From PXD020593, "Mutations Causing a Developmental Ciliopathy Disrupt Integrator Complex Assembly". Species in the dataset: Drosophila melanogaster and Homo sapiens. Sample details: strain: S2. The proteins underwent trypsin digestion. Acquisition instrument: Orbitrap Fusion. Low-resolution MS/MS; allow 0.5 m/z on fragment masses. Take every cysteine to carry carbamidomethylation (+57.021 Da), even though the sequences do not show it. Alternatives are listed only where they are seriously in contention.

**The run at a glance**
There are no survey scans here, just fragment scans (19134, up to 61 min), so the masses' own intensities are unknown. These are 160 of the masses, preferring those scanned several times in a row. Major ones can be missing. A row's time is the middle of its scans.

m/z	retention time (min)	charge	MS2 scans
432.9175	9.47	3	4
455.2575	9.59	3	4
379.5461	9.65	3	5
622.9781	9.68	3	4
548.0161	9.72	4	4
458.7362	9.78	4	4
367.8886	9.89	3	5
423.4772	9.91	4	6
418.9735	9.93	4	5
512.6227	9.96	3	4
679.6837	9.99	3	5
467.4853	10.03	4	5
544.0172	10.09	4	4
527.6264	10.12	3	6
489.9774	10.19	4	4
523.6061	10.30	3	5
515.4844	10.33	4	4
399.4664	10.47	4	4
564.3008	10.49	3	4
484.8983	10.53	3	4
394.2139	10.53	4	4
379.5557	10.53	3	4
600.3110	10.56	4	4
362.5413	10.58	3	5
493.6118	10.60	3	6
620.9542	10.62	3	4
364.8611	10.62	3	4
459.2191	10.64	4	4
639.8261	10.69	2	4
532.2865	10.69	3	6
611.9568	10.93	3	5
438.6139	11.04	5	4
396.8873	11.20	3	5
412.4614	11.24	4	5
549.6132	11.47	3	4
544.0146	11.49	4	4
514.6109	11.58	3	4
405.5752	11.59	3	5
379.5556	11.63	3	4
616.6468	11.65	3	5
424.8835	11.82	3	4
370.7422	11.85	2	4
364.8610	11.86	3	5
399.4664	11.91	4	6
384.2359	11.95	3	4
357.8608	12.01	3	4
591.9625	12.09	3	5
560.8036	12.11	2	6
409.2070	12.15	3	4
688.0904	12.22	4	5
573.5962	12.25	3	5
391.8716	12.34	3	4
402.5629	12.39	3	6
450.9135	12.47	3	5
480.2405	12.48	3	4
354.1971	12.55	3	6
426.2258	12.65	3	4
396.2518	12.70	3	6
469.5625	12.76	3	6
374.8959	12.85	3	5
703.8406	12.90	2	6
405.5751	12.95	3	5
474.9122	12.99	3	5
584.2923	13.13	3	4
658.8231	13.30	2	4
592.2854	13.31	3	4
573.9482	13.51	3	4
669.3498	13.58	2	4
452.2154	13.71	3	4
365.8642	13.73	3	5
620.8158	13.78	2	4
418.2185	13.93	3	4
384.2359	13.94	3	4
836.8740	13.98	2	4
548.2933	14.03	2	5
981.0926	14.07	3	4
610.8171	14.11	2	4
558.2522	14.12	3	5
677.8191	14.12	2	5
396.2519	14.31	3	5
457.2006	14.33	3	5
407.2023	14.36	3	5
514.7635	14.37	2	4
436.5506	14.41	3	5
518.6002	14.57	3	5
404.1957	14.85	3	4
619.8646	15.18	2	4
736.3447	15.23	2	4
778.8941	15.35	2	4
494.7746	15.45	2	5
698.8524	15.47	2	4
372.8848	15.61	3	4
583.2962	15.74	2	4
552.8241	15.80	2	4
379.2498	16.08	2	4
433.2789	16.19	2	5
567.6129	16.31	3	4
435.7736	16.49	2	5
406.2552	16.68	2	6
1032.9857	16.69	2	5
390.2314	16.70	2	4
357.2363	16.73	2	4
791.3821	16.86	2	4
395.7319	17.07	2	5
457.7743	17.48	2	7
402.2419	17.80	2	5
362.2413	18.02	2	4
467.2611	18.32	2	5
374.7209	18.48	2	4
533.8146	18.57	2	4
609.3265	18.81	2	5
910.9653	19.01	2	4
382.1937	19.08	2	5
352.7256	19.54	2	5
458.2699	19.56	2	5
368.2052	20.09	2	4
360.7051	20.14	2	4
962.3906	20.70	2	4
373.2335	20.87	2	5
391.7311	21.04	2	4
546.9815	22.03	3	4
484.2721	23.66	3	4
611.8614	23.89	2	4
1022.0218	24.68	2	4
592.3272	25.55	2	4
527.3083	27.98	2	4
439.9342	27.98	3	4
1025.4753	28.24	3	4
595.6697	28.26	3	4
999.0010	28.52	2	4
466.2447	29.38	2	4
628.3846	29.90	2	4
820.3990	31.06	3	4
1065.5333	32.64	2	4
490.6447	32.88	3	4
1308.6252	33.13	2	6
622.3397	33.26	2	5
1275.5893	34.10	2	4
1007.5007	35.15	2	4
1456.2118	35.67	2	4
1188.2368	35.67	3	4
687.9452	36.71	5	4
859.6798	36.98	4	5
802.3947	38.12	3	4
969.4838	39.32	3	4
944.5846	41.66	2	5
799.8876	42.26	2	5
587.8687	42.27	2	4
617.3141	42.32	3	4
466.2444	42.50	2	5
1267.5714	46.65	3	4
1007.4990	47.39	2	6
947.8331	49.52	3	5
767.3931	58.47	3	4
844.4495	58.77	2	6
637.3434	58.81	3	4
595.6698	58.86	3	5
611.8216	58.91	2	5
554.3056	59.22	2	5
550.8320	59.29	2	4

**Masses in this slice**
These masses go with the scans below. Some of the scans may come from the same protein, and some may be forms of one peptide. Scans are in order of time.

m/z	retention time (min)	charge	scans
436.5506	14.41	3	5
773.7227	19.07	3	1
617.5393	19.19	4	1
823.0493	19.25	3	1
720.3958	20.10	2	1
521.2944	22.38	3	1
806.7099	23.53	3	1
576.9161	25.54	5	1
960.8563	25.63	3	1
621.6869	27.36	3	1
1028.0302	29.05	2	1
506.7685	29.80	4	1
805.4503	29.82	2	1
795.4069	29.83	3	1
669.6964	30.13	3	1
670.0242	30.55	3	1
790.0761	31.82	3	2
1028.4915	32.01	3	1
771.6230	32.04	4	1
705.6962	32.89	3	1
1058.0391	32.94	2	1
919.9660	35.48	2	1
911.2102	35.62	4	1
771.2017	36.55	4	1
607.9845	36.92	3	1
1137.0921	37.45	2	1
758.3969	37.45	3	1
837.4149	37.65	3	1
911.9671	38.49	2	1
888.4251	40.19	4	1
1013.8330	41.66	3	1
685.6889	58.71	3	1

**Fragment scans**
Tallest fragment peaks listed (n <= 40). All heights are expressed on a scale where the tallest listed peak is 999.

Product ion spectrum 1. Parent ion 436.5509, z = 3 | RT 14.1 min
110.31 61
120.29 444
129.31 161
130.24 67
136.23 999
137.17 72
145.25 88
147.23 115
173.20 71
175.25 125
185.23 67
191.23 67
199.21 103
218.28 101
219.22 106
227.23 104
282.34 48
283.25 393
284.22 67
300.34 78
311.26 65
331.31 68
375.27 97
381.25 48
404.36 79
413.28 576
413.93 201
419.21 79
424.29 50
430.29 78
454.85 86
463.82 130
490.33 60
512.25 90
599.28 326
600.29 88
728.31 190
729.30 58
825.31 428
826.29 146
Candidate peptides:
1. YFATPESHSLR (prob. 0.99)
Identified fragments:
110.31 61 none
120.29 444 none
129.31 161 none
130.24 67 none
136.23 999 Imm-Y
137.17 72 none
145.25 88 none
147.23 115 none
173.20 71 none
175.25 125 y1+
185.23 67 none
191.23 67 none
199.21 103 none
218.28 101 none
219.22 106 none
227.23 104 none
282.34 48 none
283.25 393 a2+
284.22 67 none
300.34 78 y5++
311.26 65 none
331.31 68 none
375.27 97 y3+
381.25 48 none
404.36 79 y7-H2O++
413.28 576 y7++
413.93 201 none
419.21 79 none
424.29 50 none
430.29 78 none
454.85 86 y8-H2O++
463.82 130 y8++
490.33 60 y9-H2O++
512.25 90 y4+
599.28 326 y5+
600.29 88 y5+ isotope
728.31 190 y6+
729.30 58 y6+ isotope
825.31 428 y7+
826.29 146 y7+ isotope

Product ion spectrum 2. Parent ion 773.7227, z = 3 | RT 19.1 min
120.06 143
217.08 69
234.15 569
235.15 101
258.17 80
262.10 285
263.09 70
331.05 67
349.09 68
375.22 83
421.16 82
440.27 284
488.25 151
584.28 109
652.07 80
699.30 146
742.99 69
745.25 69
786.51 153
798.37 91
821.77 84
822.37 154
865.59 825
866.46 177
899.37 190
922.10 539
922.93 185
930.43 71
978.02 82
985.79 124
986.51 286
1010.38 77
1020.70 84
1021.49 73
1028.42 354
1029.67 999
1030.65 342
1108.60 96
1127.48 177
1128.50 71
Candidate peptides:
1. NFSQLSASSVRPDGKPCPPFK (prob. 0.99)
Identified fragments:
120.06 143 Imm-F
217.08 69 none
234.15 569 a2+
235.15 101 none
258.17 80 none
262.10 285 b2+
263.09 70 none
331.05 67 b3-H2O+
349.09 68 b3+
375.22 83 none
421.16 82 none
440.27 284 none
488.25 151 y4+
584.28 109 none
652.07 80 none
699.30 146 y12++
742.99 69 y13++
745.25 69 y6+
786.51 153 y14++
798.37 91 none
821.77 84 none
822.37 154 y15++
865.59 825 y16++
866.46 177 none
899.37 190 none
922.10 539 y17++
922.93 185 none
930.43 71 y8+
978.02 82 none
985.79 124 y18++
986.51 286 none
1010.38 77 none
1020.70 84 y19-H2O++
1021.49 73 none
1028.42 354 y9-NH3+
1029.67 999 y19++
1030.65 342 none
1108.60 96 none
1127.48 177 none
1128.50 71 none

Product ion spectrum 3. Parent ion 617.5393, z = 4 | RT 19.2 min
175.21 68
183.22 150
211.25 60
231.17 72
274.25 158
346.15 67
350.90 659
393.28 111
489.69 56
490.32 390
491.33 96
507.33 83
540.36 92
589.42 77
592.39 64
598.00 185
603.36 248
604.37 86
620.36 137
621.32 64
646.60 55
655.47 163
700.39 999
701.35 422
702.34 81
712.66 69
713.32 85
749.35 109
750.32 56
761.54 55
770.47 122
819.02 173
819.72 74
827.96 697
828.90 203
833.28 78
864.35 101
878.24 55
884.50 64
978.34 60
Candidate peptides:
1. RVHNIEDNTDDDDDLPLSEVR (prob. 0.99)
Identified fragments:
175.21 68 y1+
183.22 150 none
211.25 60 none
231.17 72 none
274.25 158 y2+
346.15 67 none
350.90 659 y6++
393.28 111 b3+
489.69 56 b8++
490.32 390 y4+
491.33 96 y4+ isotope
507.33 83 b4+
540.36 92 b9++
589.42 77 none
592.39 64 a5+
598.00 185 b10++
603.36 248 y5+
604.37 86 y5+ isotope
620.36 137 b5+
621.32 64 b5+ isotope
646.60 55 none
655.47 163 b11++
700.39 999 y6+
701.35 422 y6+ isotope
702.34 81 none
712.66 69 none
713.32 85 none
749.35 109 b6+
750.32 56 b6+ isotope
761.54 55 b13-H2O++
770.47 122 b13++
819.02 173 b14-H2O++
819.72 74 none
827.96 697 b14++
828.90 203 none
833.28 78 none
864.35 101 b7+
878.24 55 none
884.50 64 b15++
978.34 60 b8+

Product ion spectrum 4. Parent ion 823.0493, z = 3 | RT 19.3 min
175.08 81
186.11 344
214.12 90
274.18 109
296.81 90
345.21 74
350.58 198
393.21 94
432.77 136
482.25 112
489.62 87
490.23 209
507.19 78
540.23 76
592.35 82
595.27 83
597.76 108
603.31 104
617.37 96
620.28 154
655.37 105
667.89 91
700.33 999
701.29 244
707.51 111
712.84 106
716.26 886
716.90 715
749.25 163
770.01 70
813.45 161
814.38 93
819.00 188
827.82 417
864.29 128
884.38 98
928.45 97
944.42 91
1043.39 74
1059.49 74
Same neutral mass as scan 3, in a different charge state and at about the same time. The peaks in common include scan 3's b14++, b15++, y1+, y2+, y4+, y5+, y6+ and y6++.
Candidate peptides:
1. RVHNIEDNTDDDDDLPLSEVR (prob. 0.99)
Identified fragments:
175.08 81 y1+
186.11 344 none
214.12 90 none
274.18 109 y2+
296.81 90 none
345.21 74 none
350.58 198 y6++
393.21 94 b3+
432.77 136 b7++
482.25 112 none
489.62 87 b8++
490.23 209 y4+
507.19 78 b4+
540.23 76 b9++
592.35 82 a5+
595.27 83 none
597.76 108 b10++
603.31 104 y5+
617.37 96 none
620.28 154 b5+
655.37 105 b11++
667.89 91 none
700.33 999 y6+
701.29 244 y6+ isotope
707.51 111 none
712.84 106 b12++
716.26 886 none
716.90 715 none
749.25 163 b6+
770.01 70 none
813.45 161 y7+
814.38 93 y7+ isotope
819.00 188 b14-H2O++
827.82 417 b14++
864.29 128 b7+
884.38 98 b15++
928.45 97 y8+
944.42 91 none
1043.39 74 y9+
1059.49 74 none

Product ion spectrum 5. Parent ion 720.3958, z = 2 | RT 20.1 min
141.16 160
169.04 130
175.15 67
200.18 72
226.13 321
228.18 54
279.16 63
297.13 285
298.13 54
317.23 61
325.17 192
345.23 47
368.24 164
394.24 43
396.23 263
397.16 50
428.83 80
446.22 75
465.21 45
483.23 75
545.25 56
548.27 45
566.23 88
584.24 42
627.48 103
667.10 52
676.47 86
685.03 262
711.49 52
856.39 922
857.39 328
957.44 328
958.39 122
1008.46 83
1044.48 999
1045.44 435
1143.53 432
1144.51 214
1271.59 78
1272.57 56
Candidate peptides:
1. (-17.03)-QLADATAKLVEAAR (prob. 0.90)
Identified fragments:
141.16 160 none
169.04 130 none
175.15 67 y1+
200.18 72 none
226.13 321 none
228.18 54 y2-H2O+
279.16 63 b3-NH3+
297.13 285 none
298.13 54 none
317.23 61 y3+
325.17 192 none
345.23 47 none
368.24 164 none
394.24 43 none
396.23 263 none
397.16 50 none
428.83 80 none
446.22 75 y4+
465.21 45 b5-NH3+
483.23 75 none
545.25 56 y5+
548.27 45 none
566.23 88 b6-NH3+
584.24 42 none
627.48 103 none
667.10 52 none
676.47 86 none
685.03 262 none
711.49 52 precursor-H2O++
856.39 922 none
857.39 328 y8+
957.44 328 none
958.39 122 none
1008.46 83 none
1044.48 999 none
1045.44 435 none
1143.53 432 none
1144.51 214 none
1271.59 78 none
1272.57 56 none

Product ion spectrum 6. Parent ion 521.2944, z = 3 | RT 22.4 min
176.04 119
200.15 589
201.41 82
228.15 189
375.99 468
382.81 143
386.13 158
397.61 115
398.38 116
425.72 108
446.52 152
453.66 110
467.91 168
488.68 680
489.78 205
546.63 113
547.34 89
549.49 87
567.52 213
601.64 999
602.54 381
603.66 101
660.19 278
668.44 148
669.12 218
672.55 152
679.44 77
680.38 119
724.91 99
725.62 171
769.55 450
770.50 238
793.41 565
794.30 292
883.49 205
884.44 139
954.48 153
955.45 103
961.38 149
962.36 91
Candidate peptides:
1. LIEDHANPALLSLR (prob. 0.99)
Identified fragments:
176.04 119 none
200.15 589 none
201.41 82 none
228.15 189 none
375.99 468 none
382.81 143 none
386.13 158 none
397.61 115 none
398.38 116 none
425.72 108 none
446.52 152 none
453.66 110 none
467.91 168 none
488.68 680 y4+
489.78 205 y4+ isotope
546.63 113 y10++
547.34 89 none
549.49 87 none
567.52 213 none
601.64 999 y5+
602.54 381 y5+ isotope
603.66 101 none
660.19 278 none
668.44 148 y12++
669.12 218 none
672.55 152 y6+
679.44 77 b6+
680.38 119 none
724.91 99 y13++
725.62 171 none
769.55 450 y7+
770.50 238 y7+ isotope
793.41 565 b7+
794.30 292 b7+ isotope
883.49 205 y8+
884.44 139 y8+ isotope
954.48 153 y9+
955.45 103 y9+ isotope
961.38 149 b9+
962.36 91 b9+ isotope

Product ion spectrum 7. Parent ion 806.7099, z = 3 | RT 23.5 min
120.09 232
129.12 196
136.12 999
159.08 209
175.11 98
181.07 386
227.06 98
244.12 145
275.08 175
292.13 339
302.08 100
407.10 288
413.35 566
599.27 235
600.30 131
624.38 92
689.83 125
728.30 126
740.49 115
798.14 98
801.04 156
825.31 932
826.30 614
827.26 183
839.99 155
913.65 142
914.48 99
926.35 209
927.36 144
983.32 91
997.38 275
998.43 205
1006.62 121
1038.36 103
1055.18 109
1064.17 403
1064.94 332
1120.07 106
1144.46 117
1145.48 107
Against scan 1, this peptide measures about 1110.48 Da heavier. The peaks in common include scan 1's y1+, y5+, y6+, y7+ and y7++.
Candidate peptides:
1. YQDWFQDKYFATPESHSLR (prob. 0.99)
Identified fragments:
120.09 232 Imm-F
129.12 196 none
136.12 999 Imm-Y
159.08 209 Imm-W
175.11 98 y1+
181.07 386 none
227.06 98 none
244.12 145 none
275.08 175 b2-NH3+
292.13 339 b2+
302.08 100 none
407.10 288 b3+
413.35 566 y7++
599.27 235 y5+
600.30 131 none
624.38 92 none
689.83 125 none
728.30 126 y6+
740.49 115 none
798.14 98 none
801.04 156 precursor-H2O+++
825.31 932 y7+
826.30 614 y7+ isotope
827.26 183 none
839.99 155 y14++
913.65 142 y15++
914.48 99 none
926.35 209 y8+
927.36 144 y8+ isotope
983.32 91 b7+
997.38 275 y9+ or y16-H2O++
998.43 205 none
1006.62 121 y16++
1038.36 103 none
1055.18 109 y17-H2O++
1064.17 403 y17++
1064.94 332 none
1120.07 106 none
1144.46 117 y10+
1145.48 107 y10+ isotope

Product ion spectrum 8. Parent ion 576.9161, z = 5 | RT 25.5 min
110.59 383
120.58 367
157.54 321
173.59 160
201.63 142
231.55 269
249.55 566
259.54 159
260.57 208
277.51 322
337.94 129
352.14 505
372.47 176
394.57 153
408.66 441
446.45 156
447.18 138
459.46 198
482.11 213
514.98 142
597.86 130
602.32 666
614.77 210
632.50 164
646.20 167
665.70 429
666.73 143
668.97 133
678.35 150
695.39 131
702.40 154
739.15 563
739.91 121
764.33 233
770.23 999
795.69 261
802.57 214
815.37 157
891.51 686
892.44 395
Candidate peptides:
1. EFLSPPANHGQLLFTSLHPVQGHILK (prob. 0.90)
Identified fragments:
110.59 383 none
120.58 367 Imm-F
157.54 321 none
173.59 160 none
201.63 142 none
231.55 269 none
249.55 566 a2+
259.54 159 none
260.57 208 y2+
277.51 322 b2+
337.94 129 none
352.14 505 none
372.47 176 b3-H2O+
394.57 153 none
408.66 441 none
446.45 156 none
447.18 138 none
459.46 198 b4-H2O+
482.11 213 none
514.98 142 none
597.86 130 none
602.32 666 none
614.77 210 none
632.50 164 none
646.20 167 none
665.70 429 y12++
666.73 143 none
668.97 133 none
678.35 150 none
695.39 131 none
702.40 154 none
739.15 563 y13++
739.91 121 none
764.33 233 none
770.23 999 y21+++
795.69 261 y14++
802.57 214 y22+++
815.37 157 none
891.51 686 none
892.44 395 none

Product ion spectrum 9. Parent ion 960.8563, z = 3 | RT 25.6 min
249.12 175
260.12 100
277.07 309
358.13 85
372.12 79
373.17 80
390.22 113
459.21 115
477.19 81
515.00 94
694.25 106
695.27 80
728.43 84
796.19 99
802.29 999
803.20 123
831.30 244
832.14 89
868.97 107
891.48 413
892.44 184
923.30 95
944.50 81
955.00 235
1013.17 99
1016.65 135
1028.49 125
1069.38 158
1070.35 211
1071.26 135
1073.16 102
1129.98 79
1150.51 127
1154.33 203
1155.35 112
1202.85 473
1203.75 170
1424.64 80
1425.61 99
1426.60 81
The same neutral mass as scan 8, in a different charge state and at about the same time. Shared peaks include that scan's b2+, y2+ and y22+++.
Candidate peptides:
1. EFLSPPANHGQLLFTSLHPVQGHILK (prob. 0.90)
Identified fragments:
249.12 175 a2+
260.12 100 y2+
277.07 309 b2+
358.13 85 none
372.12 79 b3-H2O+
373.17 80 y3+
390.22 113 b3+
459.21 115 b4-H2O+
477.19 81 b4+
515.00 94 y9++
694.25 106 none
695.27 80 none
728.43 84 none
796.19 99 none
802.29 999 y22+++
803.20 123 none
831.30 244 none
832.14 89 none
868.97 107 none
891.48 413 y8+
892.44 184 y8+ isotope
923.30 95 none
944.50 81 y17++
955.00 235 precursor-H2O+++
1013.17 99 y18++
1016.65 135 none
1028.49 125 y9+
1069.38 158 none
1070.35 211 y19++
1071.26 135 none
1073.16 102 none
1129.98 79 none
1150.51 127 a11+
1154.33 203 y21++
1155.35 112 none
1202.85 473 y22++
1203.75 170 none
1424.64 80 none
1425.61 99 none
1426.60 81 none

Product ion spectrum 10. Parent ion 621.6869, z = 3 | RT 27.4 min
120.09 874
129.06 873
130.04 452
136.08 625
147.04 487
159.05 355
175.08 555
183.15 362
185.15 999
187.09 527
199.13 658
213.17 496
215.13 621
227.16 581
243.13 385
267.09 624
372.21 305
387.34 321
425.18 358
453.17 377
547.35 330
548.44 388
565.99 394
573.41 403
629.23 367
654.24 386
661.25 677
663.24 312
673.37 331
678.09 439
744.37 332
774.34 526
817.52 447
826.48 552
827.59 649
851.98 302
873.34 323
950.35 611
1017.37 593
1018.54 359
Candidate peptides:
1. LVAAATHSLVEAAQNLVR (prob. 0.60)
2. none of these (prob. 0.40)
Identified fragments:
120.09 874 none
129.06 873 none
130.04 452 none
136.08 625 none
147.04 487 none
159.05 355 none
175.08 555 y1+
183.15 362 none
185.15 999 a2+
187.09 527 none
199.13 658 none
213.17 496 b2+
215.13 621 none
227.16 581 none
243.13 385 none
267.09 624 none
372.21 305 none
387.34 321 y3+
425.18 358 none
453.17 377 none
547.35 330 none
548.44 388 none
565.99 394 none
573.41 403 none
629.23 367 y5+
654.24 386 none
661.25 677 none
663.24 312 none
673.37 331 none
678.09 439 none
744.37 332 none
774.34 526 none
817.52 447 none
826.48 552 none
827.59 649 none
851.98 302 none
873.34 323 none
950.35 611 none
1017.37 593 none
1018.54 359 none

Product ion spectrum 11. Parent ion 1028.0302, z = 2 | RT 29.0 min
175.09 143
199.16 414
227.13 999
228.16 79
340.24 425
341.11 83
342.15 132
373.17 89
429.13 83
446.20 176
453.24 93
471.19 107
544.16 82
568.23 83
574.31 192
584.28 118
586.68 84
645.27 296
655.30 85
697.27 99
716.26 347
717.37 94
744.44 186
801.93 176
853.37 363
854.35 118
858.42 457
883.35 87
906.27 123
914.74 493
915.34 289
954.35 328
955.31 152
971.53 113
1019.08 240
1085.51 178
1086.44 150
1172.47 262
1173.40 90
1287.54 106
Candidate peptides:
1. IIILDEADSMTHAAQSALR (prob. 0.99)
Identified fragments:
175.09 143 y1+
199.16 414 a2+
227.13 999 b2+
228.16 79 none
340.24 425 b3+
341.11 83 none
342.15 132 y3-NH3+
373.17 89 none
429.13 83 y4-NH3+
446.20 176 y4+
453.24 93 b4+
471.19 107 none
544.16 82 none
568.23 83 b5+
574.31 192 y5+
584.28 118 none
586.68 84 y11++
645.27 296 y6+
655.30 85 none
697.27 99 b6+
716.26 347 y7+
717.37 94 y7+ isotope
744.44 186 y14++
801.93 176 y15++
853.37 363 y8+
854.35 118 y8+ isotope
858.42 457 y16++
883.35 87 b8+
906.27 123 none
914.74 493 y17++
915.34 289 none
954.35 328 y9+
955.31 152 y9+ isotope
971.53 113 y18++
1019.08 240 precursor-H2O++
1085.51 178 y10+
1086.44 150 y10+ isotope
1172.47 262 y11+
1173.40 90 y11+ isotope
1287.54 106 y12+

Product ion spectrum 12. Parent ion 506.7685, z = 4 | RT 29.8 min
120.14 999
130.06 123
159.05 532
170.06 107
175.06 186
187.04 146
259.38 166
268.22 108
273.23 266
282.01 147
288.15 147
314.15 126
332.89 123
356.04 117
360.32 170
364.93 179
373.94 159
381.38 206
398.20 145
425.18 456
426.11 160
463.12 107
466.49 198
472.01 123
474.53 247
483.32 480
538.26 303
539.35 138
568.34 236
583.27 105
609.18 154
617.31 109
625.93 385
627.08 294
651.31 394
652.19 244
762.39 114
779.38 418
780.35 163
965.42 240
Candidate peptides:
1. M(+15.99)LHQTFN(+0.98)GIWQLLHIR (prob. 0.95)
Identified fragments:
120.14 999 Imm-F
130.06 123 none
159.05 532 Imm-W
170.06 107 none
175.06 186 y1+
187.04 146 none
259.38 166 none
268.22 108 none
273.23 266 none
282.01 147 none
288.15 147 y2+
314.15 126 b5++
332.89 123 none
356.04 117 none
360.32 170 y8+++
364.93 179 none
373.94 159 none
381.38 206 none
398.20 145 b3+
425.18 456 y3+
426.11 160 y3+ isotope
463.12 107 none
466.49 198 none
472.01 123 none
474.53 247 none
483.32 480 y7++
538.26 303 y4+
539.35 138 y4+ isotope
568.34 236 y9++
583.27 105 none
609.18 154 b5-H2O+
617.31 109 none
625.93 385 y10++
627.08 294 none
651.31 394 y5+
652.19 244 none
762.39 114 y6-NH3+
779.38 418 y6+
780.35 163 y6+ isotope
965.42 240 y7+

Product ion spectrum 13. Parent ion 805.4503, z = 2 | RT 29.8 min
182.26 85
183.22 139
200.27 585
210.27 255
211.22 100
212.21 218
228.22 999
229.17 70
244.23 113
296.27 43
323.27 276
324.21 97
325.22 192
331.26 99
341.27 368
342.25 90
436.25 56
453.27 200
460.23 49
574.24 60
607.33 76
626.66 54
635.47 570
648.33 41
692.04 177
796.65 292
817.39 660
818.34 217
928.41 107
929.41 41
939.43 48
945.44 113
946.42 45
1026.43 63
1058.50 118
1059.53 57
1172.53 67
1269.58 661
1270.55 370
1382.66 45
Candidate peptides:
1. QVIPNLQPLFESPK (prob. 0.99)
Identified fragments:
182.26 85 none
183.22 139 none
200.27 585 a2+
210.27 255 b2-H2O+
211.22 100 none
212.21 218 none
228.22 999 b2+
229.17 70 none
244.23 113 y2+
296.27 43 none
323.27 276 b3-H2O+
324.21 97 none
325.22 192 none
331.26 99 y3+
341.27 368 b3+
342.25 90 none
436.25 56 none
453.27 200 none
460.23 49 y4+
574.24 60 none
607.33 76 y5+
626.66 54 none
635.47 570 y11++
648.33 41 b6-NH3+
692.04 177 y12++
796.65 292 precursor-H2O++
817.39 660 y7+
818.34 217 y7+ isotope
928.41 107 y8-NH3+
929.41 41 y8-NH3+ isotope
939.43 48 none
945.44 113 y8+
946.42 45 y8+ isotope
1026.43 63 none
1058.50 118 y9+
1059.53 57 y9+ isotope
1172.53 67 y10+
1269.58 661 y11+
1270.55 370 y11+ isotope
1382.66 45 y12+

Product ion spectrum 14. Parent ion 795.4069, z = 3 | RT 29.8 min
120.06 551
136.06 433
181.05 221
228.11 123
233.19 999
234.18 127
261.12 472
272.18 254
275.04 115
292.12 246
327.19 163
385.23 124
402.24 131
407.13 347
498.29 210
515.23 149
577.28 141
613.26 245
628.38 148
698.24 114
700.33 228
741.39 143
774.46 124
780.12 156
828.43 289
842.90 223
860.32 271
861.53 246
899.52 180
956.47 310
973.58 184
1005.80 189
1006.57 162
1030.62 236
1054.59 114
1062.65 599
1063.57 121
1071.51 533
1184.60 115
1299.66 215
Candidate peptides:
1. FIINVIHPTNDM(+15.99)LCSDIIPR (prob. 0.99)
Identified fragments:
120.06 551 Imm-F
136.06 433 none
181.05 221 none
228.11 123 none
233.19 999 a2+
234.18 127 none
261.12 472 b2+
272.18 254 y2+
275.04 115 none
292.12 246 none
327.19 163 none
385.23 124 y3+
402.24 131 none
407.13 347 none
498.29 210 y4+
515.23 149 none
577.28 141 none
613.26 245 y5+
628.38 148 none
698.24 114 none
700.33 228 y6+ or b6+
741.39 143 none
774.46 124 y13++
780.12 156 none
828.43 289 none
842.90 223 y14++ or b14++
860.32 271 y7+
861.53 246 none
899.52 180 y15++
956.47 310 y8-NH3+
973.58 184 y8+
1005.80 189 y17++
1006.57 162 none
1030.62 236 none
1054.59 114 none
1062.65 599 y18++
1063.57 121 none
1071.51 533 none
1184.60 115 none
1299.66 215 none

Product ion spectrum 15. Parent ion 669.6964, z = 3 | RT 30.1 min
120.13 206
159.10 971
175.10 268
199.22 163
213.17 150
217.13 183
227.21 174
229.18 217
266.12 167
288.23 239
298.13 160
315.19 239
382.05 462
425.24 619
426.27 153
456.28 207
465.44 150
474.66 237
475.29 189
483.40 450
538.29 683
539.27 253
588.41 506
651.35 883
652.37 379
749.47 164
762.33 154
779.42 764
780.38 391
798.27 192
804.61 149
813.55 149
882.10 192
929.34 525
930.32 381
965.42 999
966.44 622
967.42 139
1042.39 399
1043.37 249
Relative to scan 12, this peptide measures about 16.98 Da lighter. Shared peaks include that scan's y1+, y2+, y3+, y4+, y5+, y6+, y7+ and y7++.
Candidate peptides:
1. MLHQTFNGIWQLLHIR (prob. 0.99)
Identified fragments:
120.13 206 Imm-F
159.10 971 Imm-W
175.10 268 y1+
199.22 163 none
213.17 150 y3++
217.13 183 a2+
227.21 174 none
229.18 217 none
266.12 167 none
288.23 239 y2+
298.13 160 none
315.19 239 none
382.05 462 b3+
425.24 619 y3+
426.27 153 y3+ isotope
456.28 207 b8-H2O++
465.44 150 b8++
474.66 237 none
475.29 189 none
483.40 450 y7++
538.29 683 y4+
539.27 253 y4+ isotope
588.41 506 y14+++
651.35 883 y5+
652.37 379 y5+ isotope
749.47 164 y12++
762.33 154 y6-NH3+
779.42 764 y6+
780.38 391 y6+ isotope
798.27 192 none
804.61 149 y13-H2O++
813.55 149 y13++
882.10 192 y14++
929.34 525 b8+
930.32 381 b8+ isotope
965.42 999 y7+
966.44 622 y7+ isotope
967.42 139 none
1042.39 399 b9+
1043.37 249 b9+ isotope

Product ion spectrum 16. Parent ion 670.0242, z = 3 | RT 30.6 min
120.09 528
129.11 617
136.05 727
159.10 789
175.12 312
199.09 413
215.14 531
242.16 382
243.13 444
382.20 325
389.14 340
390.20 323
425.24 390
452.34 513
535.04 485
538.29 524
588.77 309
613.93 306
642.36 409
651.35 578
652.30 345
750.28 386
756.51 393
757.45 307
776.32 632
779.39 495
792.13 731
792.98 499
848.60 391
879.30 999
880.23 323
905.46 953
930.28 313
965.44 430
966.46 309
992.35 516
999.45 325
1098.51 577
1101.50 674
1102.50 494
Against scan 15, this peptide measures about 0.98 Da heavier. Recurring here: that scan's b3+, y1+, y3+, y4+, y5+, y6+, y7+ and y14+++.
Candidate peptides:
1. MLHQTFN(+0.98)GIWQLLHIR (prob. 0.90)
Identified fragments:
120.09 528 Imm-F
129.11 617 none
136.05 727 none
159.10 789 Imm-W
175.12 312 y1+
199.09 413 none
215.14 531 none
242.16 382 none
243.13 444 none
382.20 325 b3+
389.14 340 none
390.20 323 none
425.24 390 y3+
452.34 513 none
535.04 485 none
538.29 524 y4+
588.77 309 y14+++
613.93 306 none
642.36 409 none
651.35 578 y5+
652.30 345 none
750.28 386 y12++
756.51 393 none
757.45 307 none
776.32 632 none
779.39 495 y6+
792.13 731 none
792.98 499 none
848.60 391 none
879.30 999 none
880.23 323 none
905.46 953 none
930.28 313 b8+
965.44 430 y7+
966.46 309 y7+ isotope
992.35 516 none
999.45 325 none
1098.51 577 none
1101.50 674 none
1102.50 494 none

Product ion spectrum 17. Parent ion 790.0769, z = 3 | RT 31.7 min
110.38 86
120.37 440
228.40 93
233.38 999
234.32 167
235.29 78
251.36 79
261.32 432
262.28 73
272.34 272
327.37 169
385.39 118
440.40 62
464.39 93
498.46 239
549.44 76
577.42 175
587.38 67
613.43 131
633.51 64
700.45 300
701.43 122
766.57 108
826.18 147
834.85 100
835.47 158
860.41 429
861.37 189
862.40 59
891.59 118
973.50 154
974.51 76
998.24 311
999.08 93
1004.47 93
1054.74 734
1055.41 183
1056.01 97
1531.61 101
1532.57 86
Relative to scan 14, this peptide measures about 15.99 Da lighter. The peaks in common include that scan's b2+, y2+, y3+, y4+, y5+, y7+ and y8+. Moved by the same mass, divided by the ion's charge: that scan's y13++ to 766.57, y15++ to 891.59, y17++ to 998.24, y18++ to 1054.74.
Candidate peptides:
1. FIINVIHPTNDMLCSDIIPR (prob. 0.99)
Identified fragments:
110.38 86 Imm-H
120.37 440 Imm-F
228.40 93 none
233.38 999 a2+
234.32 167 none
235.29 78 none
251.36 79 none
261.32 432 b2+
262.28 73 none
272.34 272 y2+
327.37 169 none
385.39 118 y3+
440.40 62 none
464.39 93 none
498.46 239 y4+
549.44 76 none
577.42 175 none
587.38 67 b5+
613.43 131 y5+
633.51 64 none
700.45 300 y6+ or b6+
701.43 122 none
766.57 108 y13++
826.18 147 b14-H2O++ or y14-H2O++
834.85 100 y14++ or b14++
835.47 158 none
860.41 429 y7+
861.37 189 y7+ isotope
862.40 59 none
891.59 118 y15++
973.50 154 y8+
974.51 76 y8+ isotope
998.24 311 y17++
999.08 93 none
1004.47 93 none
1054.74 734 y18++
1055.41 183 none
1056.01 97 none
1531.61 101 y13+
1532.57 86 y13+ isotope

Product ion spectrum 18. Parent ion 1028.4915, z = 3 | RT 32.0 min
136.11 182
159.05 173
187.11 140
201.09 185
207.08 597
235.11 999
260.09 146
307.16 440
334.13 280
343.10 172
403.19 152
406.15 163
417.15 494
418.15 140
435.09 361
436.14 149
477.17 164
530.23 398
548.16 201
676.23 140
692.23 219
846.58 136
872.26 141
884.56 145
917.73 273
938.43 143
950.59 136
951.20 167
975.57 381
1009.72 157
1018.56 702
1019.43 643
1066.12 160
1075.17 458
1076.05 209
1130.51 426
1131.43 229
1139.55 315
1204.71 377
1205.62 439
Candidate peptides:
1. SFVTLQMQISGLSDKEMHDMLSQAVCK (prob. 0.99)
Identified fragments:
136.11 182 none
159.05 173 none
187.11 140 none
201.09 185 none
207.08 597 a2+
235.11 999 b2+
260.09 146 none
307.16 440 y2+
334.13 280 b3+
343.10 172 none
403.19 152 y7++
406.15 163 y3+
417.15 494 b4-H2O+
418.15 140 b4-H2O+ isotope
435.09 361 b4+
436.14 149 none
477.17 164 y4+
530.23 398 b5-H2O+
548.16 201 b5+
676.23 140 b6+
692.23 219 y6+
846.58 136 y14++
872.26 141 none
884.56 145 none
917.73 273 y24+++
938.43 143 none
950.59 136 y25+++
951.20 167 none
975.57 381 none
1009.72 157 none
1018.56 702 y18++
1019.43 643 none
1066.12 160 none
1075.17 458 y19++
1076.05 209 none
1130.51 426 none
1131.43 229 none
1139.55 315 none
1204.71 377 y21++
1205.62 439 none

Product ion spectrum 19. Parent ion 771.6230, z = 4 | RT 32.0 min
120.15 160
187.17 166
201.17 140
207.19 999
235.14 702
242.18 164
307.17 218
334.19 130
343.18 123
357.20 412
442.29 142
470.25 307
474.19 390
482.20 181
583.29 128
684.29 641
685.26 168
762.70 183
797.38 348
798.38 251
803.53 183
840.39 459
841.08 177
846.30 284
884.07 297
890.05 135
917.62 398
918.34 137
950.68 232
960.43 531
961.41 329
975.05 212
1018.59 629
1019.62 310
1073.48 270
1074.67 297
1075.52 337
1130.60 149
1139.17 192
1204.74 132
The same neutral mass as scan 18, at another charge and at about the same time. Shared peaks include scan 18's b2+, b3+, y2+, y18++, y21++, y24+++ and y25+++.
Candidate peptides:
1. SFVTLQMQISGLSDKEMHDMLSQAVCK (prob. 0.90)
Identified fragments:
120.15 160 Imm-F
187.17 166 none
201.17 140 none
207.19 999 a2+
235.14 702 b2+
242.18 164 none
307.17 218 y2+
334.19 130 b3+
343.18 123 none
357.20 412 none
442.29 142 none
470.25 307 none
474.19 390 none
482.20 181 none
583.29 128 none
684.29 641 none
685.26 168 none
762.70 183 none
797.38 348 none
798.38 251 none
803.53 183 y21+++
840.39 459 none
841.08 177 none
846.30 284 y14++ or y22+++
884.07 297 y23+++
890.05 135 y15++
917.62 398 y24+++
918.34 137 b8-NH3+ or y8-H2O+
950.68 232 y25+++
960.43 531 none
961.41 329 none
975.05 212 y17++
1018.59 629 y18++
1019.62 310 none
1073.48 270 none
1074.67 297 b19++
1075.52 337 none
1130.60 149 none
1139.17 192 y20++
1204.74 132 y21++

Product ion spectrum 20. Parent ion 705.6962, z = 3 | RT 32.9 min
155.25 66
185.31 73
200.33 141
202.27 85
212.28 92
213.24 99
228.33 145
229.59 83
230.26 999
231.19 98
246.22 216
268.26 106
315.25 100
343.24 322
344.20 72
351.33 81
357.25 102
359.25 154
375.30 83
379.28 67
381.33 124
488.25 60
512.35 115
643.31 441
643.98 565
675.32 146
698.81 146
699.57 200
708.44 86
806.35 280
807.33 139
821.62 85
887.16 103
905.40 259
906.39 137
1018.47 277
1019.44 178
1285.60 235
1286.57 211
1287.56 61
Candidate peptides:
1. DNIMNIEPGILVMYHSIR (prob. 0.99)
Identified fragments:
155.25 66 none
185.31 73 none
200.33 141 none
202.27 85 none
212.28 92 none
213.24 99 none
228.33 145 none
229.59 83 none
230.26 999 b2+
231.19 98 none
246.22 216 none
268.26 106 none
315.25 100 a3+
343.24 322 b3+
344.20 72 none
351.33 81 b6++
357.25 102 y3-H2O+
359.25 154 none
375.30 83 y3+
379.28 67 none
381.33 124 none
488.25 60 none
512.35 115 y4+
643.31 441 y11++
643.98 565 none
675.32 146 y5+
698.81 146 y12-H2O++
699.57 200 none
708.44 86 none
806.35 280 y6+
807.33 139 y6+ isotope
821.62 85 y14++
887.16 103 y15++
905.40 259 y7+
906.39 137 y7+ isotope
1018.47 277 y8+
1019.44 178 y8+ isotope
1285.60 235 y11+
1286.57 211 y11+ isotope
1287.56 61 none

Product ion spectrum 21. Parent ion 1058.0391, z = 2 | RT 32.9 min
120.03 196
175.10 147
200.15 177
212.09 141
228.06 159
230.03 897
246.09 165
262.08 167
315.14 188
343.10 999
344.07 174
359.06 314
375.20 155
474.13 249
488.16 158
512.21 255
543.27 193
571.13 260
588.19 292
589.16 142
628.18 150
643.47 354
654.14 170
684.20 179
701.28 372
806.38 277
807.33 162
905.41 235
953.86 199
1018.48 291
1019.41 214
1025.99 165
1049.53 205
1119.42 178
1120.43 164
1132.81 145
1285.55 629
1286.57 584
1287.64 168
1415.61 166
Same neutral mass as scan 20, in a different charge state and at about the same time. Shared peaks include scan 20's b3+, y3+, y4+, y6+, y7+, y8+, y11+ and y11++.
Candidate peptides:
1. DNIMNIEPGILVMYHSIR (prob. 0.99)
Identified fragments:
120.03 196 none
175.10 147 y1+
200.15 177 none
212.09 141 b2-H2O+
228.06 159 none
230.03 897 b2+
246.09 165 none
262.08 167 none
315.14 188 a3+
343.10 999 b3+
344.07 174 none
359.06 314 none
375.20 155 y3+
474.13 249 b4+
488.16 158 none
512.21 255 y4+
543.27 193 none
571.13 260 b5-NH3+
588.19 292 b5+
589.16 142 b5+ isotope
628.18 150 none
643.47 354 y11++
654.14 170 none
684.20 179 b6-NH3+
701.28 372 b6+
806.38 277 y6+
807.33 162 y6+ isotope
905.41 235 y7+
953.86 199 none
1018.48 291 y8+
1019.41 214 y8+ isotope
1025.99 165 none
1049.53 205 none
1119.42 178 none
1120.43 164 none
1132.81 145 none
1285.55 629 y11+
1286.57 584 y11+ isotope
1287.64 168 none
1415.61 166 none

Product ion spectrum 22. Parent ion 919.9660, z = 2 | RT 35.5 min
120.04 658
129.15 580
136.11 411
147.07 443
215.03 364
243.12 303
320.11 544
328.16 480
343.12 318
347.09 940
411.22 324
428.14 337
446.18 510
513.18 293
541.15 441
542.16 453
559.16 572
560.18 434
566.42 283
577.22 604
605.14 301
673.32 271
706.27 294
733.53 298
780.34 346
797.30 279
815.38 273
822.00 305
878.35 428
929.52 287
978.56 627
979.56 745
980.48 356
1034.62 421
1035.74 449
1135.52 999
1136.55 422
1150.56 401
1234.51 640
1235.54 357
Candidate peptides:
1. DGM(+15.99)N(+0.98)GIVTNLTFLVAEK (prob. 0.90)
Identified fragments:
120.04 658 Imm-F
129.15 580 none
136.11 411 none
147.07 443 y1+
215.03 364 none
243.12 303 none
320.11 544 b3+
328.16 480 none
343.12 318 none
347.09 940 y3+
411.22 324 none
428.14 337 none
446.18 510 y4+
513.18 293 none
541.15 441 none
542.16 453 none
559.16 572 y5+
560.18 434 none
566.42 283 none
577.22 604 none
605.14 301 b6+
673.32 271 none
706.27 294 y6+
733.53 298 none
780.34 346 none
797.30 279 none
815.38 273 none
822.00 305 none
878.35 428 none
929.52 287 none
978.56 627 none
979.56 745 none
980.48 356 none
1034.62 421 y9+
1035.74 449 none
1135.52 999 y10+
1136.55 422 y10+ isotope
1150.56 401 none
1234.51 640 y11+
1235.54 357 y11+ isotope

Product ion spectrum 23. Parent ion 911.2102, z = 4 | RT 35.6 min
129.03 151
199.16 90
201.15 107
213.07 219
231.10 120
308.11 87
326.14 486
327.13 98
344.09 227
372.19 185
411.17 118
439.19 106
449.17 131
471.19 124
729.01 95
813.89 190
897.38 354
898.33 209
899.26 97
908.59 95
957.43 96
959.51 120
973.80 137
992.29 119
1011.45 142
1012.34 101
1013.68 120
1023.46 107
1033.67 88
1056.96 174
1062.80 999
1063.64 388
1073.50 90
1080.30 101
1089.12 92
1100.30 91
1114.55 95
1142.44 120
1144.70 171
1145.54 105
Candidate peptides:
1. ETIIPDLYKDLLDEEDIEKNIMNPAEEVGPAK (prob. 0.90)
Identified fragments:
129.03 151 y1-H2O+
199.16 90 none
201.15 107 none
213.07 219 b2-H2O+
231.10 120 b2+
308.11 87 none
326.14 486 b3-H2O+
327.13 98 none
344.09 227 b3+
372.19 185 y4+
411.17 118 none
439.19 106 b4-H2O+
449.17 131 y9++
471.19 124 y5+
729.01 95 none
813.89 190 y15++
897.38 354 y9+
898.33 209 y9+ isotope
899.26 97 none
908.59 95 none
957.43 96 none
959.51 120 none
973.80 137 none
992.29 119 none
1011.45 142 y10+
1012.34 101 y10+ isotope
1013.68 120 none
1023.46 107 none
1033.67 88 none
1056.96 174 y19++
1062.80 999 y28+++
1063.64 388 none
1073.50 90 b9+
1080.30 101 none
1089.12 92 none
1100.30 91 y29+++
1114.55 95 y20++
1142.44 120 y11+
1144.70 171 none
1145.54 105 none

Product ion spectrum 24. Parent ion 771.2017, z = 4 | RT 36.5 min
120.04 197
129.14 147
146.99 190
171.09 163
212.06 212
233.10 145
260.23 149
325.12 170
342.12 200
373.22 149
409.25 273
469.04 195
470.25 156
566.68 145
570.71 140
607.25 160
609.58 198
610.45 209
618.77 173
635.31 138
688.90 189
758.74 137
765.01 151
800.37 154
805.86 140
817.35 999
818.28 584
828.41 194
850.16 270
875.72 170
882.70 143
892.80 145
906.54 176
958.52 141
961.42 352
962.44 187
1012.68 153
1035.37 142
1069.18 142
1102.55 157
Candidate peptides:
1. IGVYNSLKLILEKQVIPNLQPLFESPK picked at isotope +1 (prob. 0.90)
Identified fragments:
120.04 197 Imm-F
129.14 147 y1-H2O+
146.99 190 y1+
171.09 163 b2+
212.06 212 none
233.10 145 none
260.23 149 none
325.12 170 none
342.12 200 none
373.22 149 none
409.25 273 y7++
469.04 195 none
470.25 156 none
566.68 145 none
570.71 140 none
607.25 160 y5+
609.58 198 none
610.45 209 none
618.77 173 none
635.31 138 y11++
688.90 189 none
758.74 137 none
765.01 151 none
800.37 154 y7-NH3+ or b14++
805.86 140 y14++
817.35 999 y7+
818.28 584 y7+ isotope
828.41 194 none
850.16 270 b15++
875.72 170 none
882.70 143 none
892.80 145 none
906.54 176 b16++
958.52 141 none
961.42 352 none
962.44 187 none
1012.68 153 none
1035.37 142 none
1069.18 142 none
1102.55 157 none

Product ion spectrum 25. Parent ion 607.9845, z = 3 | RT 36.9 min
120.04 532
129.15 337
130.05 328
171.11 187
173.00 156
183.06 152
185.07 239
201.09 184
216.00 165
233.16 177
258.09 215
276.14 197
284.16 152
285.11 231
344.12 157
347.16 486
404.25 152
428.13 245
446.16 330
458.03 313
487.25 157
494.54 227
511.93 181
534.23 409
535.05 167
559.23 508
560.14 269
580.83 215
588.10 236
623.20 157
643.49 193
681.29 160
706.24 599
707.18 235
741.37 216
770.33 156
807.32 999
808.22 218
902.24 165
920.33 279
Against scan 22, the neutral mass is about 16.99 Da lighter. The peaks in common include scan 22's y3+, y4+, y5+ and y6+. Shifted by that mass: scan 22's b6+ to 588.10.
Candidate peptides:
1. DGMNGIVTNLTFLVAEK (prob. 0.99)
Identified fragments:
120.04 532 Imm-F
129.15 337 none
130.05 328 none
171.11 187 none
173.00 156 b2+
183.06 152 none
185.07 239 none
201.09 184 none
216.00 165 none
233.16 177 none
258.09 215 y2-H2O+
276.14 197 y2+
284.16 152 none
285.11 231 none
344.12 157 none
347.16 486 y3+
404.25 152 y7++
428.13 245 y4-H2O+
446.16 330 y4+
458.03 313 b5-NH3+
487.25 157 none
494.54 227 none
511.93 181 none
534.23 409 none
535.05 167 none
559.23 508 y5+
560.14 269 none
580.83 215 none
588.10 236 b6+
623.20 157 b12-H2O++
643.49 193 none
681.29 160 none
706.24 599 y6+
707.18 235 y6+ isotope
741.37 216 none
770.33 156 none
807.32 999 y7+
808.22 218 y7+ isotope
902.24 165 b9+
920.33 279 y8+

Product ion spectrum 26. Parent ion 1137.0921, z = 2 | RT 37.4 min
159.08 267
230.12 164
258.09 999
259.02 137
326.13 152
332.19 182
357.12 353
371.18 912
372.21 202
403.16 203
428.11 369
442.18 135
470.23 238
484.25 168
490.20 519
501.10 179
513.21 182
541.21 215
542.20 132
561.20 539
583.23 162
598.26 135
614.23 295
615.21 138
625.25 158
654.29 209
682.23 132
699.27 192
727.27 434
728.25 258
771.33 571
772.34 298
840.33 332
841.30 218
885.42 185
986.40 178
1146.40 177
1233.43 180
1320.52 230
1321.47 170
Candidate peptides:
1. WAIIGWLISSCTNPIASANAK (prob. 0.99)
Identified fragments:
159.08 267 none
230.12 164 a2+
258.09 999 b2+
259.02 137 none
326.13 152 none
332.19 182 y3+
357.12 353 none
371.18 912 b3+
372.21 202 b3+ isotope
403.16 203 y4+
428.11 369 none
442.18 135 none
470.23 238 none
484.25 168 b4+
490.20 519 y5+
501.10 179 none
513.21 182 a5+
541.21 215 b5+
542.20 132 none
561.20 539 y6+
583.23 162 none
598.26 135 none
614.23 295 none
615.21 138 none
625.25 158 none
654.29 209 none
682.23 132 none
699.27 192 a6+
727.27 434 b6+
728.25 258 b6+ isotope
771.33 571 y8+
772.34 298 y8+ isotope
840.33 332 b7+
841.30 218 b7+ isotope
885.42 185 y9+
986.40 178 y10+
1146.40 177 y11+
1233.43 180 y12+
1320.52 230 y13+
1321.47 170 y13+ isotope

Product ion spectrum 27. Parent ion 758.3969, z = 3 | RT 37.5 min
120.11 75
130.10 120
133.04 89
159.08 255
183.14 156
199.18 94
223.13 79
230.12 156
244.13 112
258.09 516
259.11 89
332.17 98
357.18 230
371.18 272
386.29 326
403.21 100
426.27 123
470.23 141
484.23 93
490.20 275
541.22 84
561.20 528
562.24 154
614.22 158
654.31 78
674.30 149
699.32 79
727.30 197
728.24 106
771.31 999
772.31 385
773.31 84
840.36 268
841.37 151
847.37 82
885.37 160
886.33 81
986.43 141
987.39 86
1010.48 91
Same neutral mass as scan 26, at another charge and at about the same time. The peaks in common include scan 26's b7+, y3+, y4+, y5+, y6+, y8+, y9+ and y10+.
Candidate peptides:
1. WAIIGWLISSCTNPIASANAK (prob. 0.99)
Identified fragments:
120.11 75 none
130.10 120 none
133.04 89 none
159.08 255 Imm-W
183.14 156 none
199.18 94 none
223.13 79 none
230.12 156 a2+
244.13 112 none
258.09 516 b2+
259.11 89 none
332.17 98 y3+
357.18 230 none
371.18 272 b3+
386.29 326 y8++
403.21 100 y4+
426.27 123 none
470.23 141 none
484.23 93 b4+
490.20 275 y5+
541.22 84 b5+
561.20 528 y6+
562.24 154 y6+ isotope
614.22 158 none
654.31 78 none
674.30 149 y7+
699.32 79 a6+
727.30 197 b6+
728.24 106 b6+ isotope
771.31 999 y8+
772.31 385 y8+ isotope
773.31 84 none
840.36 268 b7+
841.37 151 b7+ isotope
847.37 82 none
885.37 160 y9+
886.33 81 y9+ isotope
986.43 141 y10+
987.39 86 y10+ isotope
1010.48 91 none

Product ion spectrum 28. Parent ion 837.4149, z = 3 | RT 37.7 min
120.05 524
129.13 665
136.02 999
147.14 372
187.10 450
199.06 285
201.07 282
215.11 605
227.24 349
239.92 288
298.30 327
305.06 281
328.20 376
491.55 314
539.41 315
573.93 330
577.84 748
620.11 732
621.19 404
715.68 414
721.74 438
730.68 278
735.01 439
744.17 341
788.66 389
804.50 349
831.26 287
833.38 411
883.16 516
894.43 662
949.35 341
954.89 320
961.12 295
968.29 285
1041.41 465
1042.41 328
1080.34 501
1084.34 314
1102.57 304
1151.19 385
Candidate peptides:
1. QHEEISIGFLYIMLTDPSMASK (prob. 0.90)
Identified fragments:
120.05 524 Imm-F
129.13 665 none
136.02 999 Imm-Y
147.14 372 y1+
187.10 450 none
199.06 285 none
201.07 282 none
215.11 605 none
227.24 349 none
239.92 288 none
298.30 327 none
305.06 281 y3+
328.20 376 none
491.55 314 none
539.41 315 none
573.93 330 none
577.84 748 b10++
620.11 732 y6+
621.19 404 none
715.68 414 b12++
721.74 438 none
730.68 278 none
735.01 439 y7+ or y13++
744.17 341 none
788.66 389 none
804.50 349 none
831.26 287 precursor-H2O+++
833.38 411 none
883.16 516 none
894.43 662 b8+ or y16++
949.35 341 y9+
954.89 320 none
961.12 295 none
968.29 285 none
1041.41 465 b9+
1042.41 328 b9+ isotope
1080.34 501 y10+
1084.34 314 none
1102.57 304 none
1151.19 385 none

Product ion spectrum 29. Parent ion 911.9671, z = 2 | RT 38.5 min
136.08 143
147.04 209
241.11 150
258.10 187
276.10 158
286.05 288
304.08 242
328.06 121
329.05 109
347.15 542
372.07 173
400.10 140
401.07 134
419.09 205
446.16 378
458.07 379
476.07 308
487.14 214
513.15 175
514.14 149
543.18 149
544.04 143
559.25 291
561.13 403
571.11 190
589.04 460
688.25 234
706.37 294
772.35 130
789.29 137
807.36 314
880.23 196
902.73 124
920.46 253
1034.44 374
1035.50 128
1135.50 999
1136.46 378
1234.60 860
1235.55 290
Compared with scan 25, the neutral mass is about 0.99 Da heavier. The peaks in common include scan 25's y2+, y3+, y4+, y5+, y6+, y7+ and y8+.
Candidate peptides:
1. DGMN(+0.98)GIVTNLTFLVAEK (prob. 0.98)
Identified fragments:
136.08 143 none
147.04 209 y1+
241.11 150 none
258.10 187 y2-H2O+
276.10 158 y2+
286.05 288 b3-H2O+
304.08 242 b3+
328.06 121 none
329.05 109 none
347.15 542 y3+
372.07 173 none
400.10 140 none
401.07 134 none
419.09 205 b4+
446.16 378 y4+
458.07 379 b5-H2O+
476.07 308 b5+
487.14 214 none
513.15 175 none
514.14 149 none
543.18 149 none
544.04 143 none
559.25 291 y5+
561.13 403 a6+
571.11 190 b6-H2O+
589.04 460 b6+
688.25 234 b7+
706.37 294 y6+
772.35 130 none
789.29 137 b8+
807.36 314 y7+
880.23 196 none
902.73 124 precursor-H2O++
920.46 253 y8+
1034.44 374 y9+
1035.50 128 y9+ isotope
1135.50 999 y10+
1136.46 378 y10+ isotope
1234.60 860 y11+
1235.55 290 y11+ isotope

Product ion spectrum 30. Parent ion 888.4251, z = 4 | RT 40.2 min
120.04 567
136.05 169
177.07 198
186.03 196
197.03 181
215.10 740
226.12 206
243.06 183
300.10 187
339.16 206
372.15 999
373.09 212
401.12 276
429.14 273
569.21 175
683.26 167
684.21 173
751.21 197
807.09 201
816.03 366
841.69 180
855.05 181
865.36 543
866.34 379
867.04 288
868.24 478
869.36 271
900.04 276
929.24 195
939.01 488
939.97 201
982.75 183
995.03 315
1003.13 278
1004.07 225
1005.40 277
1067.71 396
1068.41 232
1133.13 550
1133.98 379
Candidate peptides:
1. EIGFSAYSVGQM(+15.99)MEQFVEFIVHHPGLNDPQK (prob. 0.85)
2. EIGFSAYSVGQMM(+15.99)EQFVEFIVHHPGLNDPQK (prob. 0.10)
Same sequence; the site is what is uncertain.
Identified fragments (first sequence):
120.04 567 Imm-F
136.05 169 Imm-Y
177.07 198 none
186.03 196 none
197.03 181 none
215.10 740 a2+
226.12 206 none
243.06 183 b2+
300.10 187 b3+
339.16 206 none
372.15 999 y3+
373.09 212 y3+ isotope
401.12 276 none
429.14 273 b4-H2O+
569.21 175 none
683.26 167 none
684.21 173 none
751.21 197 y13++ or b7-NH3+
807.09 201 none
816.03 366 y14++
841.69 180 none
855.05 181 none
865.36 543 y15++
866.34 379 none
867.04 288 none
868.24 478 y8+
869.36 271 y8+ isotope
900.04 276 none
929.24 195 none
939.01 488 y16++
939.97 201 none
982.75 183 y25+++
995.03 315 none
1003.13 278 y17++
1004.07 225 none
1005.40 277 y9+
1067.71 396 y18++
1068.41 232 none
1133.13 550 y19++
1133.98 379 none

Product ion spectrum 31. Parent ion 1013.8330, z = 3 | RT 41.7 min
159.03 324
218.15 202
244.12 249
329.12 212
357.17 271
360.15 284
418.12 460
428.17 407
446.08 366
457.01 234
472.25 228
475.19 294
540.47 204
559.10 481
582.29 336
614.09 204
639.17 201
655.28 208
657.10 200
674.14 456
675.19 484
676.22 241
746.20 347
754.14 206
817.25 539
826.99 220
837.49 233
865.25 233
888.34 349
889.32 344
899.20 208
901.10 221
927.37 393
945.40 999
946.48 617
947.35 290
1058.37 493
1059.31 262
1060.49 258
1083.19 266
Candidate peptides:
1. GSDWIDPEDPTVIAENELLGAAASIDAAAK (prob. 0.90)
Identified fragments:
159.03 324 Imm-W
218.15 202 y2+
244.12 249 none
329.12 212 none
357.17 271 none
360.15 284 y4+
418.12 460 none
428.17 407 none
446.08 366 b4+
457.01 234 y5-H2O+
472.25 228 none
475.19 294 y5+
540.47 204 none
559.10 481 b5+
582.29 336 none
614.09 204 none
639.17 201 none
655.28 208 none
657.10 200 none
674.14 456 b6+
675.19 484 y7+
676.22 241 y7+ isotope
746.20 347 y8+
754.14 206 b7-NH3+
817.25 539 y9+
826.99 220 none
837.49 233 none
865.25 233 none
888.34 349 y10+
889.32 344 none
899.20 208 none
901.10 221 none
927.37 393 y11-H2O+
945.40 999 y11+
946.48 617 y11+ isotope
947.35 290 none
1058.37 493 y12+
1059.31 262 y12+ isotope
1060.49 258 none
1083.19 266 none

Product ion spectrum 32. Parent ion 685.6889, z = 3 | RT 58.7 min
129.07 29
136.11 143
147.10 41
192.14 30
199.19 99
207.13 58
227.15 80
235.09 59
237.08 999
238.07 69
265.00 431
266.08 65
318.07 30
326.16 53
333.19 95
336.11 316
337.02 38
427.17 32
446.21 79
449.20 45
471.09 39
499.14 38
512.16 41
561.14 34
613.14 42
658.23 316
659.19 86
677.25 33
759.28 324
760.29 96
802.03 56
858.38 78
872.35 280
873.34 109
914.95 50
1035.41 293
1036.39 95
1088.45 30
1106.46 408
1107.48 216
The same neutral mass as scan 11, in a different charge state, but 30 min later. Recurring here: scan 11's b2+, y4+, y15++, y16++ and y17++.
Candidate peptides:
1. IIILDEADSMTHAAQSALR (prob. 0.90)
Identified fragments:
129.07 29 none
136.11 143 none
147.10 41 none
192.14 30 none
199.19 99 a2+
207.13 58 none
227.15 80 b2+
235.09 59 none
237.08 999 none
238.07 69 none
265.00 431 none
266.08 65 none
318.07 30 none
326.16 53 none
333.19 95 none
336.11 316 none
337.02 38 none
427.17 32 y8++
446.21 79 y4+
449.20 45 none
471.09 39 none
499.14 38 none
512.16 41 none
561.14 34 none
613.14 42 none
658.23 316 none
659.19 86 none
677.25 33 none
759.28 324 none
760.29 96 none
802.03 56 y15++
858.38 78 y16++
872.35 280 none
873.34 109 none
914.95 50 y17++
1035.41 293 none
1036.39 95 none
1088.45 30 none
1106.46 408 none
1107.48 216 none

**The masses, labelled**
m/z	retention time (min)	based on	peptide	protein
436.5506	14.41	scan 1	YFATPESHSLR	IntS3
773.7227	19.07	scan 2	NFSQLSASSVRPDGKPCPPFK	Rfc37
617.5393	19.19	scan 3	RVHNIEDNTDDDDDLPLSEVR	IntS3
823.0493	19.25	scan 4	RVHNIEDNTDDDDDLPLSEVR	IntS3
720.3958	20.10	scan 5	(-17.03)-QLADATAKLVEAAR	rhea
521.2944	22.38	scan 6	LIEDHANPALLSLR	IntS3
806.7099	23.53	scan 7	YQDWFQDKYFATPESHSLR	IntS3
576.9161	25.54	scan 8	EFLSPPANHGQLLFTSLHPVQGHILK	IntS3
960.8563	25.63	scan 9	EFLSPPANHGQLLFTSLHPVQGHILK	IntS3
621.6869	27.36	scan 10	LVAAATHSLVEAAQNLVR (uncertain)	rhea, if the peptide is right
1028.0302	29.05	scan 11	IIILDEADSMTHAAQSALR	Rfc37
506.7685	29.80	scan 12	M(+15.99)LHQTFN(+0.98)GIWQLLHIR	IntS3
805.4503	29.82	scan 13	QVIPNLQPLFESPK	IntS3
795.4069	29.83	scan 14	FIINVIHPTNDM(+15.99)LCSDIIPR	IntS3
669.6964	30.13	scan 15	MLHQTFNGIWQLLHIR	IntS3
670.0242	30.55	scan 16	MLHQTFN(+0.98)GIWQLLHIR	IntS3
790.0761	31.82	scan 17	FIINVIHPTNDMLCSDIIPR	IntS3
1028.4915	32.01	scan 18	SFVTLQMQISGLSDKEMHDMLSQAVCK	IntS3
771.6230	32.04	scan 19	SFVTLQMQISGLSDKEMHDMLSQAVCK	IntS3
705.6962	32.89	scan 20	DNIMNIEPGILVMYHSIR	IntS3
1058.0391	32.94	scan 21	DNIMNIEPGILVMYHSIR	IntS3
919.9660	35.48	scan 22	DGM(+15.99)N(+0.98)GIVTNLTFLVAEK	IntS3
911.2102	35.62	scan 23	ETIIPDLYKDLLDEEDIEKNIMNPAEEVGPAK	Polr1G
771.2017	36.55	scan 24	IGVYNSLKLILEKQVIPNLQPLFESPK picked at isotope +1	IntS3
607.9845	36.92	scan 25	DGMNGIVTNLTFLVAEK	IntS3
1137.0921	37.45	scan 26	WAIIGWLISSCTNPIASANAK	IntS3
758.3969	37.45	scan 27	WAIIGWLISSCTNPIASANAK	IntS3
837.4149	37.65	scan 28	QHEEISIGFLYIMLTDPSMASK	IntS3
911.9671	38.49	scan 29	DGMN(+0.98)GIVTNLTFLVAEK	IntS3
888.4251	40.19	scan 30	EIGFSAYSVGQM(+15.99)MEQFVEFIVHHPGLNDPQK (site uncertain)	Rfc37
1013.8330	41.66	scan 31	GSDWIDPEDPTVIAENELLGAAASIDAAAK	rhea
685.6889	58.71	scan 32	IIILDEADSMTHAAQSALR	Rfc37

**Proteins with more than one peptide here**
- Scans 1, 3, 4, 6, 7, 8, 9, 12, 13, 14, 15, 16, 17, 18, 19, 20, 21, 22, 24, 25, 26, 27, 28 and 29: 14 peptides of Integrator complex subunit 3 (IntS3, Q7PLS8). These scans cover residues 34-60, 63-84, 95-111, 193-206, 257-272, 305-323, 329-369, 384-401, 431-457, 472-497 and 553-573 of its 1068 residues.
- Scans 2, 11, 30 and 32: 3 peptides of Replication factor C subunit 2 (Rfc37, Q9VX15). These scans cover residues 116-155 and 287-317 of its 353 residues.
- Scans 5 and 31: 2 peptides of Rhea, isoform B (rhea, Q9VSL8). These scans cover residues 880-893 and 2296-2325 of its 2836 residues. Scan 10 may belong here too.